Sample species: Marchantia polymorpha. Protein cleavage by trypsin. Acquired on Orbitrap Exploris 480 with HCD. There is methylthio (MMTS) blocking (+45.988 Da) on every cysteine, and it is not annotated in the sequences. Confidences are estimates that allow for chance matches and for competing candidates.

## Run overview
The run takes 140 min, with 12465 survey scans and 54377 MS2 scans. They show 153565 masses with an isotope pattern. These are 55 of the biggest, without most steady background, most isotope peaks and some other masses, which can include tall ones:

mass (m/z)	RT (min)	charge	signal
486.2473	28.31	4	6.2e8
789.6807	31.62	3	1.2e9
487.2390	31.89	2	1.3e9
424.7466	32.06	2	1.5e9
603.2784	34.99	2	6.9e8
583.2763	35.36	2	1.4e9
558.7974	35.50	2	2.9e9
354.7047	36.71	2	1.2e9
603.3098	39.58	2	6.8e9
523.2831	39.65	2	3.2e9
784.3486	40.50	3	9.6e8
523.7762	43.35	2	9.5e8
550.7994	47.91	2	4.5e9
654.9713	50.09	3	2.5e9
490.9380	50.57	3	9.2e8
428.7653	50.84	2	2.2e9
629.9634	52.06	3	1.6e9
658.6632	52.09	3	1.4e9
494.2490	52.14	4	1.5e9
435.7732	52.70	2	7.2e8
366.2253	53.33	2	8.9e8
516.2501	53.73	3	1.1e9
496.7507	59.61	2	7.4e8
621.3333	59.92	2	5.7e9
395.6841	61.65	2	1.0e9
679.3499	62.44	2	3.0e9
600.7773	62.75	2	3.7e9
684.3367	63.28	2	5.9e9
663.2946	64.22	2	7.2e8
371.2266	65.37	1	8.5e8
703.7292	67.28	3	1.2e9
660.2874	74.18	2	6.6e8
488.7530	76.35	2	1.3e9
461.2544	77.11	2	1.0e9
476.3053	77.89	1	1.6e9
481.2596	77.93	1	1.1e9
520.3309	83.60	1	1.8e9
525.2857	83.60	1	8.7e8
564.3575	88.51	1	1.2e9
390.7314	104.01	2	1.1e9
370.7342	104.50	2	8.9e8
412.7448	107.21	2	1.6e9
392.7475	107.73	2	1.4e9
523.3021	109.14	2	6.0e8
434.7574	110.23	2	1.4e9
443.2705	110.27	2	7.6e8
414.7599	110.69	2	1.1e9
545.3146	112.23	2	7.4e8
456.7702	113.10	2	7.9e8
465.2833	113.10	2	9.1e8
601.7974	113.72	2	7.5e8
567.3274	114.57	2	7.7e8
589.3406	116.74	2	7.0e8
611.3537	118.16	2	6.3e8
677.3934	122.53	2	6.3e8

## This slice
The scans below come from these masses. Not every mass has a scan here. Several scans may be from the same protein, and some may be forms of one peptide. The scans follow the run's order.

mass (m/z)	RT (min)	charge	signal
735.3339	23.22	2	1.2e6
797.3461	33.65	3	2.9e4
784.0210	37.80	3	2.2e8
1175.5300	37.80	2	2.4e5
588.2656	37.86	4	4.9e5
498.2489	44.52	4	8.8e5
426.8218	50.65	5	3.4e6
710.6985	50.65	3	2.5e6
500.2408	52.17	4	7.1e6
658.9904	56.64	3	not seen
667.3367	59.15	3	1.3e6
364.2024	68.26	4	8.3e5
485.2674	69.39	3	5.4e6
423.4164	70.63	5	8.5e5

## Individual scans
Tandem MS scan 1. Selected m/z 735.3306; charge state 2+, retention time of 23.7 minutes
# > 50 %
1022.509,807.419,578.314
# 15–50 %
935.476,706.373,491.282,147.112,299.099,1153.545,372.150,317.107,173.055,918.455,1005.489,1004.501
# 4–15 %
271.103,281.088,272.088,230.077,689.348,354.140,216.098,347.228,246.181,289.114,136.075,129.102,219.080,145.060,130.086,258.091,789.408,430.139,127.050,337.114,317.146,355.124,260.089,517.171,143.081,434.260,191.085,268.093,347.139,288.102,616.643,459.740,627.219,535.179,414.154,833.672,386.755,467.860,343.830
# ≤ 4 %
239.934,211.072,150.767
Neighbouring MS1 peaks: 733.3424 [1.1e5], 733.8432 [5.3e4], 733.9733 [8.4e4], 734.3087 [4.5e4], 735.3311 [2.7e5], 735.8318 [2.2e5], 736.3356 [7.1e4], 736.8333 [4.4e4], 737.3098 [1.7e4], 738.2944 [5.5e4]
Leading candidate: GDGSMSQTQSGSTVK
Est. probability: 99%
Other possibilities: nothing close
Fragment assignments: y10 = 1022.509, y8 = 807.419, y6 = 578.314, y9 = 935.476, y7 = 706.373, y5 = 491.282, y1 = 147.112, b4-18 = 299.099, y11 = 1153.545, b4 = 317.107, b2 = 173.055, y9-17 = 918.455, y10-17 = 1005.489, y10-18 = 1004.501, b3 = 230.077, y7-17 = 689.348, int(SQ) = 216.098, y3 = 347.228, y2 = 246.181, a4 = 289.114, y1-18 = 129.102, int(SM) = 219.080, a2 = 145.060, y1-17 = 130.086, y8-18 = 789.408, b5-18 = 430.139, int(SQT) = 317.146, int(DGS) = 260.089, b6-18 = 517.171, y4 = 434.260, int(SM-28) = 191.085, int(MSQ) = 347.139, b6 = 535.179

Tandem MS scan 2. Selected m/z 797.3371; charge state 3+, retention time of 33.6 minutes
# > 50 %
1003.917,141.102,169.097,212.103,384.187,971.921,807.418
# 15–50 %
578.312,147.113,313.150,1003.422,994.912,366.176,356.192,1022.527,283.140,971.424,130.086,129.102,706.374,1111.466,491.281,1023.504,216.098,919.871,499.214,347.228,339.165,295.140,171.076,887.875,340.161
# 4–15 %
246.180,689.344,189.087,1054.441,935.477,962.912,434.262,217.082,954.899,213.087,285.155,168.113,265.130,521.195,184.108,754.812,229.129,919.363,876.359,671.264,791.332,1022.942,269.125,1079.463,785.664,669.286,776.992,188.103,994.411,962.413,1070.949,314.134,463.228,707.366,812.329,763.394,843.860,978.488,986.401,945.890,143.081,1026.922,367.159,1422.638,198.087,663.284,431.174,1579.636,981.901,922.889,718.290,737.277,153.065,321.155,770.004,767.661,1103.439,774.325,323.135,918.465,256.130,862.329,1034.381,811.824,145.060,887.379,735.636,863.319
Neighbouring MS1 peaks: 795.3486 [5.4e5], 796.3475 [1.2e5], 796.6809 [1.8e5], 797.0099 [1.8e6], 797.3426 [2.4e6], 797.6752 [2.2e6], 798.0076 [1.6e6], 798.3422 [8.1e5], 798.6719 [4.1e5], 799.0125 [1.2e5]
Compared with scan 1, this peptide measures about 920.34 Da heavier. Recurring here: scan 1's y2, y3, y4, y5, y6, y7, y8 and y9.
Leading candidate: APNTPASGANGDGSM(+15.99)SQTQSGSTVK with an aluminium ion in place of three protons (+23.958 Da) (unlocalised)
Est. probability: 90%
Other possibilities: nothing close
Fragment assignments: y21^2 = 1003.917, a2 = 141.102, b2 = 169.097, int(PN) = 212.103, b4 = 384.187, y21-64^2 = 971.921, y8 = 807.418, y6 = 578.312, y1 = 147.113, int(PNT) = 313.150, y21-18^2 = 994.912, b4-18 = 366.176, a4 = 356.192, b3 = 283.140, y1-17 = 130.086, y1-18 = 129.102, y7 = 706.374, y23^2 = 1111.466, y5 = 491.281, int(NT) = 216.098, y19^2 = 919.871, y3 = 347.228, int(PNT-18) = 295.140, int(ST-18) = 171.076, y19-64^2 = 887.875, y2 = 246.180, y7-17 = 689.344, int(ST) = 189.087, y22^2 = 1054.441, y9 = 935.477, y4 = 434.262, b3-18 = 265.130, int(PN-28) = 184.108, y18^2 = 876.359, parent-18^3 = 791.332, y23-64^2 = 1079.463, int(NT-28) = 188.103, b5-18 = 463.228, y16^2 = 812.329, b4-17 = 367.159, int(NT-18) = 198.087, int(PAS) = 256.130, int(SG) = 145.060

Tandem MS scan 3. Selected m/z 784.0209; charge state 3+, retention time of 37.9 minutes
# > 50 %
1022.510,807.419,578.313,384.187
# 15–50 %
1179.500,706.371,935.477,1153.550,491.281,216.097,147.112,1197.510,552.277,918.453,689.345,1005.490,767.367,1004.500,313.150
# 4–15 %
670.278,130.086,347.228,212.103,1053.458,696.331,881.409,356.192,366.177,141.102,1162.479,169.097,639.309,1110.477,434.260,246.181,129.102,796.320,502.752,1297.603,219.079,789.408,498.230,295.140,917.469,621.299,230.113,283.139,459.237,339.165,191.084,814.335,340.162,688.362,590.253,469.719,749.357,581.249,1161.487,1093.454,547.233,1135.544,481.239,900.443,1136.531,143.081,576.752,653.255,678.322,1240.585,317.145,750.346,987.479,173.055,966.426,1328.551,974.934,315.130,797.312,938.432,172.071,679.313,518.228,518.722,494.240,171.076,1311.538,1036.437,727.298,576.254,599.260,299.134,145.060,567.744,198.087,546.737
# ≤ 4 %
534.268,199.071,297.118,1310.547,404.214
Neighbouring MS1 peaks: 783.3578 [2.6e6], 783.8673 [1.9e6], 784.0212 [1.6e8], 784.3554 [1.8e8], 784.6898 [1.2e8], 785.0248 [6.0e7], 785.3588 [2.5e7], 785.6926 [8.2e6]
Compared with scan 1, this peptide measures about 880.39 Da heavier. The peaks in common include scan 1's y4, y5, y6, y7, y8, y9, y10 and y11. Moved by the same mass: scan 1's b2 to 1053.458 (b12 here), b3 to 1110.477 (b13 here), b4 to 1197.510 (b14 here).
Leading candidate: APNTPASGANGDGSMSQTQSGSTVK
Est. probability: 95%
Other possibilities: nothing close
Fragment assignments: y10 = 1022.510, y8 = 807.419, y6 = 578.313, b4 = 384.187, b14-18 = 1179.500, y7 = 706.371, y9 = 935.477, y11 = 1153.550, y5 = 491.281, int(NT) = 216.097, y1 = 147.112, b14 = 1197.510, b6 = 552.277, y9-17 = 918.453, y7-17 = 689.345, y10-17 = 1005.490, b9 = 767.367, y10-18 = 1004.500, int(PNT) = 313.150, y1-17 = 130.086, y3 = 347.228, int(PN) = 212.103, b12 = 1053.458, b8 = 696.331, b10 = 881.409, a4 = 356.192, b4-18 = 366.177, a2 = 141.102, b2 = 169.097, b7 = 639.309, b13 = 1110.477, y4 = 434.260, y2 = 246.181, y1-18 = 129.102, y10-18^2 = 502.752, y13 = 1297.603, int(SM) = 219.079, y8-18 = 789.408, int(PASGAN) = 498.230, int(PNT-18) = 295.140, y9-18 = 917.469, b7-18 = 621.299, int(QT) = 230.113, b3 = 283.139, y9-18^2 = 459.237, int(SM-28) = 191.084, y7-18 = 688.362, b9-18 = 749.357, b13-17 = 1093.454, y11-18 = 1135.544, b5 = 481.239, y11-17 = 1136.531, b8-18 = 678.322, y12 = 1240.585, int(SQT) = 317.145, b9-17 = 750.346, int(GD) = 173.055, b15 = 1328.551, y21-18^2 = 974.934, b11 = 938.432, int(NG) = 172.071, b12-17 = 1036.437, int(SQT-18) = 299.134, int(SG) = 145.060, int(NT-18) = 198.087, b6-18 = 534.268, b15-18 = 1310.547, y8^2 = 404.214

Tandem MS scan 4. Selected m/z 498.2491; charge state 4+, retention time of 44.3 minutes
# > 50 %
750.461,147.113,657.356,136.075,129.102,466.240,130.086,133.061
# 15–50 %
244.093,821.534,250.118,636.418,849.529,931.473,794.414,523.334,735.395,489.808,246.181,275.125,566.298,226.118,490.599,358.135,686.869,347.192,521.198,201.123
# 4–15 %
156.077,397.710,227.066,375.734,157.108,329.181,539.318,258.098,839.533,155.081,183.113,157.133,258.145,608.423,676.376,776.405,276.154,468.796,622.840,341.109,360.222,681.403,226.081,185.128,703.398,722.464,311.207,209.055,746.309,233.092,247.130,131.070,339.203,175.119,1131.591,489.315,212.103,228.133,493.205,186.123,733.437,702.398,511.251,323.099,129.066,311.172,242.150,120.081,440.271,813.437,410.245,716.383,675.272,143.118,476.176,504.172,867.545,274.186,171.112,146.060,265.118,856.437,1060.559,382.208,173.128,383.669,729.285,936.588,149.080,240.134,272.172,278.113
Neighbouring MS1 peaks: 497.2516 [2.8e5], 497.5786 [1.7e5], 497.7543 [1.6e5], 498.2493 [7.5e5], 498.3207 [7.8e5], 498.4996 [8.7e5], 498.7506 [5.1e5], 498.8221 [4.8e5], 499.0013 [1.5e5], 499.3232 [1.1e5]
Leading candidate: not identified

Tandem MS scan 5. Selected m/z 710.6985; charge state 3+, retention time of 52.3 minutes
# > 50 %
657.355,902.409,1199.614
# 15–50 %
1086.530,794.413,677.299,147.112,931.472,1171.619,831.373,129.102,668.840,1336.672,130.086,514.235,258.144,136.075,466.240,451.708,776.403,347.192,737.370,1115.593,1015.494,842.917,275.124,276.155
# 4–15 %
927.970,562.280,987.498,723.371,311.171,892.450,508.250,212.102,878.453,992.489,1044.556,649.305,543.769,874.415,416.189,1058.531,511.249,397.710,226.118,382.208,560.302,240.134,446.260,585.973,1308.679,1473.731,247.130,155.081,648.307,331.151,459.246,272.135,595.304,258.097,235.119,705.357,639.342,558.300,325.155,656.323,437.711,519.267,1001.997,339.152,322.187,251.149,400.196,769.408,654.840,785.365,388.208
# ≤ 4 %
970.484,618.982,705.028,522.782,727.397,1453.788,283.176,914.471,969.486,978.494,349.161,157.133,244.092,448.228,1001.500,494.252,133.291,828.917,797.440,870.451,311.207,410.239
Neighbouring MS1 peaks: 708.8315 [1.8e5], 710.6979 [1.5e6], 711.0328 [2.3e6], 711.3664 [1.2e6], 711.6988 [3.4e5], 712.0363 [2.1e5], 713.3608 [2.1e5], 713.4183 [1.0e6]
Leading candidate: RDQNYPGAIAIHHPNVAEK
Est. probability: 99%
Other possibilities: nothing close
Fragment assignments: y6 = 657.355, b8 = 902.409, b11 = 1199.614, b10 = 1086.530, y7 = 794.413, b5 = 677.299, y1 = 147.112, y8 = 931.472, a11 = 1171.619, b7 = 831.373, y1-18 = 129.102, b12^2 = 668.840, b12 = 1336.672, y1-17 = 130.086, b4 = 514.235, y2-18 = 258.144, Imm-Y = 136.075, y8^2 = 466.240, b8^2 = 451.708, y7-18 = 776.403, y3 = 347.192, b13^2 = 737.370, y10 = 1115.593, b9 = 1015.494, b15^2 = 842.917, int(HH) = 275.124, y2 = 276.155, b17^2 = 927.970, y18^2 = 987.498, int(PNV) = 311.171, b16^2 = 892.450, b9^2 = 508.250, int(PN) = 212.102, b18^2 = 992.489, y9 = 1044.556, a5 = 649.305, b10^2 = 543.769, a8 = 874.415, b7^2 = 416.189, a10 = 1058.531, int(PNVAE) = 511.249, y7^2 = 397.710, int(PGA) = 226.118, int(PNVA) = 382.208, y5 = 560.302, y4 = 446.260, a12 = 1308.679, b13 = 1473.731, int(HH-28) = 247.130, int(PG) = 155.081, int(AIHH) = 459.246, b2 = 272.135, int(HP) = 235.119, parent-17^3 13C = 705.357, y6-18 = 639.342, y10^2 = 558.300, b5^2 = 339.152, int(AIH) = 322.187, int(IH) = 251.149, b3 = 400.196, int(IHH) = 388.208, parent-17^3 = 705.028, y9^2 = 522.782, y14^2 = 727.397, y14 = 1453.788, y18-18^2 = 978.494, int(HPN) = 349.161, int(DQ) = 244.092, int(HPNV) = 448.228, int(PGAIA) = 410.239

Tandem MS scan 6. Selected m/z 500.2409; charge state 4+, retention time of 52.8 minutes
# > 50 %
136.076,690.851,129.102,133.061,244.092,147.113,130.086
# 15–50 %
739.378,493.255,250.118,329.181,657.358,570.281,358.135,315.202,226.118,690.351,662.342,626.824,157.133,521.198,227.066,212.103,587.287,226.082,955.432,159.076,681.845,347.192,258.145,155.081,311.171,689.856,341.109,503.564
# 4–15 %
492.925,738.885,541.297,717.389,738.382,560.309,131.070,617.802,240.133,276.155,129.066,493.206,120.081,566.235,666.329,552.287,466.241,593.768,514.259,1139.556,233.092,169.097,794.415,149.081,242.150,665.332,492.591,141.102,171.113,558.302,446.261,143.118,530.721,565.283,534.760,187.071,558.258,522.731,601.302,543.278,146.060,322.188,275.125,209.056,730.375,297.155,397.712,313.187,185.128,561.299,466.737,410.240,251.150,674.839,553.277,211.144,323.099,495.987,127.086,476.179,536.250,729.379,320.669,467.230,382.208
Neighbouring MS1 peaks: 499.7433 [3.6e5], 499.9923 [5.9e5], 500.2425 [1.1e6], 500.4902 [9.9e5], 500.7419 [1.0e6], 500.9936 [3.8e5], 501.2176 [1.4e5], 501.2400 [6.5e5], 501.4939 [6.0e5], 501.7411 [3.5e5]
Leading candidate: unassigned

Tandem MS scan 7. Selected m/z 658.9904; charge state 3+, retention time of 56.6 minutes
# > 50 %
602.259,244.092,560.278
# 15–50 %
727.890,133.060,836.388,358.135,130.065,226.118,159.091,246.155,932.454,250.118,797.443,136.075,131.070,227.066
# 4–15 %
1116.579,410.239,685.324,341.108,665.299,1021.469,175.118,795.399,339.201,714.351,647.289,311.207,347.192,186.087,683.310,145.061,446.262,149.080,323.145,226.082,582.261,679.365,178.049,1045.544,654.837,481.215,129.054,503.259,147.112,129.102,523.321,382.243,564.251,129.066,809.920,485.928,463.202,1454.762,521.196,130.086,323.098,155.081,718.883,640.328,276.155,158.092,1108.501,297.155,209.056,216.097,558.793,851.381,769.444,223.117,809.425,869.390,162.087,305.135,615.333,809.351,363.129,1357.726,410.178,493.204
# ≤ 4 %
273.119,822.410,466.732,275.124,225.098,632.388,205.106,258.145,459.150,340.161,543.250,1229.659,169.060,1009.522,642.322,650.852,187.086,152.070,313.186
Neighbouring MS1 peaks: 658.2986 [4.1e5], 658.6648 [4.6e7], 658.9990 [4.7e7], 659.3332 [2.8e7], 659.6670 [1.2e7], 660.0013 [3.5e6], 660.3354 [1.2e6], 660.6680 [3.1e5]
Against scan 5, this peptide measures about 155.12 Da lighter. Recurring here: scan 5's y1, y2, y3 and y4.
Leading candidate: DQNYPGAIAIHHPN(+0.98)VAEK
Est. probability: 95%
Other possibilities: nothing close
Fragment assignments: b2 = 244.092, y14^2 = 727.890, b3 = 358.135, int(PGA) = 226.118, y8 = 932.454, Imm-Y = 136.075, b2-17 = 227.066, y10 = 1116.579, int(PGAIA) = 410.239, b3-17 = 341.108, y7 = 795.399, int(PGAI) = 339.201, y3 = 347.192, y4 = 446.262, b2-18 = 226.082, y13^2 = 679.365, y9 = 1045.544, y1 = 147.112, y1-18 = 129.102, int(PGAIAI) = 523.321, y15^2 13C = 809.920, y14 = 1454.762, b4 = 521.196, y1-17 = 130.086, y14-18^2 = 718.883, y6-18 = 640.328, y2 = 276.155, a2 = 216.097, y10^2 = 558.793, y15^2 = 809.425, y11^2 = 615.333, y13 = 1357.726, a4 = 493.204, y8^2 = 466.732, y2-18 = 258.145, y11 = 1229.659, y12^2 = 650.852, int(GAIA) = 313.186

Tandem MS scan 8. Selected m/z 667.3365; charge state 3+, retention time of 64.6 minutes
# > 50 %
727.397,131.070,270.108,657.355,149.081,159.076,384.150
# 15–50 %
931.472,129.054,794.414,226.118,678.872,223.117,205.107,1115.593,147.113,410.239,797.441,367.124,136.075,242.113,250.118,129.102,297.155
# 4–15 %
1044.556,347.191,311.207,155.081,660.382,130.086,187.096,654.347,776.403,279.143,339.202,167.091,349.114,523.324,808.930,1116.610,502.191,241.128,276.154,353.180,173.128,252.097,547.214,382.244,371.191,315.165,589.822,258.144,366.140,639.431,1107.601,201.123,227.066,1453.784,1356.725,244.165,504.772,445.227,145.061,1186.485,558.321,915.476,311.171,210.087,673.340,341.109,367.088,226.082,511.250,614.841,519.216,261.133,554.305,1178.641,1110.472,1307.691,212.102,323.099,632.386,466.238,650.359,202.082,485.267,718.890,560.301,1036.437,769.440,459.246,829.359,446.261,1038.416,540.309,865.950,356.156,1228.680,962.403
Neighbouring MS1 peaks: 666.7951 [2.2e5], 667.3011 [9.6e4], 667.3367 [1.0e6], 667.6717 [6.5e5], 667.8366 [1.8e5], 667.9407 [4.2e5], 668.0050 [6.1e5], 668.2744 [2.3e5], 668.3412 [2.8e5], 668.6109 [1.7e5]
Relative to scan 7, the neutral mass is about 25.04 Da heavier. The peaks in common include scan 7's y1, y2, y3 and y4.
Leading candidate: (+26.02)-DQNYPGAIAIHHPNVAEK
Est. probability: 85%
Other possibilities: nothing close
Fragment assignments: y14^2 = 727.397, b2 = 270.108, y6 = 657.355, b3 = 384.150, y8 = 931.472, y7 = 794.414, int(PGA) = 226.118, y13^2 = 678.872, y10 = 1115.593, y1 = 147.113, int(PGAIA) = 410.239, b3-17 = 367.124, Imm-Y = 136.075, a2 = 242.113, y1-18 = 129.102, y9 = 1044.556, y3 = 347.191, int(PG) = 155.081, y1-17 = 130.086, y7-18 = 776.403, int(PGAI) = 339.202, int(PGAIAI) = 523.324, y15^2 = 808.930, y2 = 276.154, b2-18 = 252.097, b4 = 547.214, y2-18 = 258.144, b3-18 = 366.140, y14 = 1453.784, y13 = 1356.725, int(PNV) = 311.171, int(PNVAE) = 511.250, y11^2 = 614.841, a4 = 519.216, int(PN) = 212.102, y8^2 = 466.238, y12^2 = 650.359, y14-17^2 = 718.890, y5 = 560.301, int(AIHH) = 459.246, y4 = 446.261, y16^2 = 865.950, a3 = 356.156, y11 = 1228.680

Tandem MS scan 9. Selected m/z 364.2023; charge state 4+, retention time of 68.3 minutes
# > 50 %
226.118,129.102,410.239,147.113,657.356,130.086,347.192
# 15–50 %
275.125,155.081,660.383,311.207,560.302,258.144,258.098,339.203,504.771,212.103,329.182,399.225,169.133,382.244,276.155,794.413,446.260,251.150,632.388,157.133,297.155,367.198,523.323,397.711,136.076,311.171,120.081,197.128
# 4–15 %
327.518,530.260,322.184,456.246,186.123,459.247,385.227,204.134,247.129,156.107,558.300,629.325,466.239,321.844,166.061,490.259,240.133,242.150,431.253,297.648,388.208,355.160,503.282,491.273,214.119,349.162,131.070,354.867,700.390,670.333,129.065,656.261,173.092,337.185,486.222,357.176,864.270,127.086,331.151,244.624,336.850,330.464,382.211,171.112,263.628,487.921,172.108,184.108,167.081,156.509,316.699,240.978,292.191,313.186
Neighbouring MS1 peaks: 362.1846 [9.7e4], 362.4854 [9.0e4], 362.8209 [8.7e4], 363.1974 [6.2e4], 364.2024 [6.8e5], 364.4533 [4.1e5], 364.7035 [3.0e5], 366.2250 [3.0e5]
Compared with scan 5, this peptide measures about 676.29 Da lighter. Shared peaks include scan 5's y3, y4, y5, y6, y7, y7^2, y8^2 and y10^2. Shifted by that mass: that scan's b7 to 155.081 (b2 here), b8 to 226.118 (b3 here), b9 to 339.203 (b4 here), b10 to 410.239 (b5 here), b11 to 523.323 (b6 here).
Leading candidate: PGAIAIHHPNVAEK
Est. probability: 99%
Other possibilities: nothing close
Fragment assignments: b3 = 226.118, y1-18 = 129.102, b5 = 410.239, y1 = 147.113, y6 = 657.356, y1-17 = 130.086, y3 = 347.192, int(HH) = 275.125, b2 = 155.081, b7 = 660.383, a4 = 311.207, y5 = 560.302, y2-18 = 258.144, b4 = 339.203, b10^2 = 504.771, int(PN) = 212.103, y6^2 = 329.182, b8^2 = 399.225, a5 = 382.244, y2 = 276.155, y7 = 794.413, y4 = 446.260, int(IH) = 251.150, a7 = 632.388, b6 = 523.323, y7^2 = 397.711, int(PNV) = 311.171, int(AIH) = 322.184, int(NV-28) = 186.123, int(AIHH) = 459.247, int(HH-28) = 247.129, y10^2 = 558.300, y8^2 = 466.239, int(GAI) = 242.150, int(IHH) = 388.208, int(NV) = 214.119, int(HPN) = 349.162, int(GA) = 129.065, b10^3 13C = 337.185, int(HHPN) = 486.222, a2 = 127.086, b10^3 = 336.850, int(VA) = 171.112, int(PN-28) = 184.108, int(GAIA) = 313.186

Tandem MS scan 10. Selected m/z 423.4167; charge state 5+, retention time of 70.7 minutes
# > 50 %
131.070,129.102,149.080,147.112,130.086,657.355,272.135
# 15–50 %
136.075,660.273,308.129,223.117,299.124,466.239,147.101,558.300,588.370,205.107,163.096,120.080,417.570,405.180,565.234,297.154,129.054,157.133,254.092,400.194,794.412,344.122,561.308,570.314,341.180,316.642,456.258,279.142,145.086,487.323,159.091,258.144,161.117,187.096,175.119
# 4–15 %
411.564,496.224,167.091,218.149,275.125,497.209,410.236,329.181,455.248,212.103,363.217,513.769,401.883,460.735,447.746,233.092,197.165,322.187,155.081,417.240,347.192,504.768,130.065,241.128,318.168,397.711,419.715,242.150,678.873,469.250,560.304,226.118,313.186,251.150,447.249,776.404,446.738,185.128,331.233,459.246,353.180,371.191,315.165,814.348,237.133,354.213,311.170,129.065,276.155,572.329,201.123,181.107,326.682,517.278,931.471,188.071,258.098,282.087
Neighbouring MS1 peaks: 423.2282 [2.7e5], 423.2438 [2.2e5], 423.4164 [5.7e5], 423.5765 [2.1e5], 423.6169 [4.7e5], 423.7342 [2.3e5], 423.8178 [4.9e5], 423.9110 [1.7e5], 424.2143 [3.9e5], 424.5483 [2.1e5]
Against scan 5, the neutral mass is about 17.03 Da lighter. Shared peaks include scan 5's y3, y5, y6, y7, y7^2, y8, y8^2 and y10^2. Moved by the same mass: scan 5's b4 to 497.209, b5 to 660.273, b7 to 814.348.
Leading candidate: RDQN(-17.03)YPGAIAIHHPNVAEK
Est. probability: 70%
Other possibilities: nothing close
Fragment assignments: y1-18 = 129.102, y1 = 147.112, y1-17 = 130.086, y6 = 657.355, b2 = 272.135, Imm-Y = 136.075, b5 = 660.273, y8^2 = 466.239, y10^2 = 558.300, b3 = 400.194, y7 = 794.412, y2-18 = 258.144, b4 = 497.209, int(PGAIA) = 410.236, y6^2 = 329.181, int(AIH) = 322.187, y3 = 347.192, y7^2 = 397.711, int(GAI) = 242.150, y13^2 = 678.873, y5 = 560.304, int(PGA) = 226.118, int(GAIA) = 313.186, y7-18 = 776.404, int(AIHH) = 459.246, b7 = 814.348, int(PNV) = 311.170, y2 = 276.155, y8 = 931.471

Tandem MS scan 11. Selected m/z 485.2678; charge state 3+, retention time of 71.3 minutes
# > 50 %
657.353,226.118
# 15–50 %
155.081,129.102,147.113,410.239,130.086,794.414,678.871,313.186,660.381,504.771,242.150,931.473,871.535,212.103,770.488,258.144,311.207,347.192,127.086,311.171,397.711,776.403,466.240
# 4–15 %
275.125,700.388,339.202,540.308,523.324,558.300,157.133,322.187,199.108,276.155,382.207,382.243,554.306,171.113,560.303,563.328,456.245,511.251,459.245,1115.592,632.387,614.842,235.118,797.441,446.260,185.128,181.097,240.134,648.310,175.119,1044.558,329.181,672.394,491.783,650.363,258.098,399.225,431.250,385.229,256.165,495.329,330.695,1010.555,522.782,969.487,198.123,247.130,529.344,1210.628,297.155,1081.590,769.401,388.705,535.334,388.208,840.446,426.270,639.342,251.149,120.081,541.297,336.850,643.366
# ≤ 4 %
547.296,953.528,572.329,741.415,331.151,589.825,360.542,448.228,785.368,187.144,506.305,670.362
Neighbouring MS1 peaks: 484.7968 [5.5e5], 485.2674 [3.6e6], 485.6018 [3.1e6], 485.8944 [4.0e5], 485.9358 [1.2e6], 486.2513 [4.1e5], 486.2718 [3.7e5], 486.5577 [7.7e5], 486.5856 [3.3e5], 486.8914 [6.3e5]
The same neutral mass as scan 9, at another charge, but 3 min later. Shared peaks include that scan's y4, y5, y6, y6^2, y7, y7^2, y8^2 and y10^2.
Leading candidate: PGAIAIHHPNVAEK
Est. probability: 99%
Other possibilities: nothing close
Fragment assignments: y6 = 657.353, b3 = 226.118, b2 = 155.081, y1-18 = 129.102, y1 = 147.113, b5 = 410.239, y1-17 = 130.086, y7 = 794.414, y13^2 = 678.871, int(GAIA) = 313.186, b7 = 660.381, b10^2 = 504.771, int(GAI) = 242.150, y8 = 931.473, int(PN) = 212.103, y2-18 = 258.144, a4 = 311.207, y3 = 347.192, a2 = 127.086, int(PNV) = 311.171, y7^2 = 397.711, y7-18 = 776.403, y8^2 = 466.240, int(HH) = 275.125, b4 = 339.202, b6 = 523.324, y10^2 = 558.300, int(AI-28) = 157.133, int(AIH) = 322.187, y2 = 276.155, int(PNVA) = 382.207, a5 = 382.243, b11^2 = 554.306, int(VA) = 171.113, y5 = 560.303, int(PNVAE) = 511.251, int(AIHH) = 459.245, y10 = 1115.592, a7 = 632.387, y11^2 = 614.842, int(HP) = 235.118, b8 = 797.441, y4 = 446.260, int(AI) = 185.128, y9 = 1044.558, y6^2 = 329.181, y12^2 = 650.363, b8^2 = 399.225, int(AIA) = 256.165, a6 = 495.329, b7^2 = 330.695, y9^2 = 522.782, a3 = 198.123, int(HH-28) = 247.130, y7-18^2 = 388.705, int(IHH) = 388.208, y6-18 = 639.342, int(IH) = 251.149, b12^2 = 589.825, int(HPNV) = 448.228, y13-17^2 = 670.362

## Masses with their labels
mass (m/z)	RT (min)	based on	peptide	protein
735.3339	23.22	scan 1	GDGSMSQTQSGSTVK	Protease 1 (P15636) of Achromobacter lyticus, a contaminant
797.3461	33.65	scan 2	APNTPASGANGDGSM(+15.99)SQTQSGSTVK and an aluminium ion in place of three protons (+23.958 Da), position not fixed by the fragments	Protease 1 (P15636) of Achromobacter lyticus, a contaminant
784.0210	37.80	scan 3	APNTPASGANGDGSMSQTQSGSTVK	Protease 1 (P15636) of Achromobacter lyticus, a contaminant
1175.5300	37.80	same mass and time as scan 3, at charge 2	APNTPASGANGDGSMSQTQSGSTVK	Protease 1 (P15636) of Achromobacter lyticus, a contaminant
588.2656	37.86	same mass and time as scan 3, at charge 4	APNTPASGANGDGSMSQTQSGSTVK	Protease 1 (P15636) of Achromobacter lyticus, a contaminant
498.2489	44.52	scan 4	unassigned	-
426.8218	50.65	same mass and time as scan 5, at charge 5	RDQNYPGAIAIHHPNVAEK	Protease 1 (P15636) of Achromobacter lyticus, a contaminant
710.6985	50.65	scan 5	RDQNYPGAIAIHHPNVAEK	Protease 1 (P15636) of Achromobacter lyticus, a contaminant
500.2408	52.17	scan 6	unassigned	-
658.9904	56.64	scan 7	DQNYPGAIAIHHPN(+0.98)VAEK	Protease 1 (P15636) of Achromobacter lyticus, a contaminant
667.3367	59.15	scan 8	(+26.02)-DQNYPGAIAIHHPNVAEK	Protease 1 (P15636) of Achromobacter lyticus, a contaminant
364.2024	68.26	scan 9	PGAIAIHHPNVAEK	Protease 1 (P15636) of Achromobacter lyticus, a contaminant
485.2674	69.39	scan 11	PGAIAIHHPNVAEK	Protease 1 (P15636) of Achromobacter lyticus, a contaminant
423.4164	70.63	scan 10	RDQN(-17.03)YPGAIAIHHPNVAEK (uncertain)	Protease 1 (P15636) of Achromobacter lyticus, a contaminant, if the peptide is right

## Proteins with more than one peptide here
- Scans 1, 2, 3, 5, 7, 8, 9 and 11: 5 peptides of Protease 1 (P15636, Achromobacter lyticus), a common contaminant. These scans cover residues 287-311 and 342-360 of its 653 residues. Scan 10 may belong here too.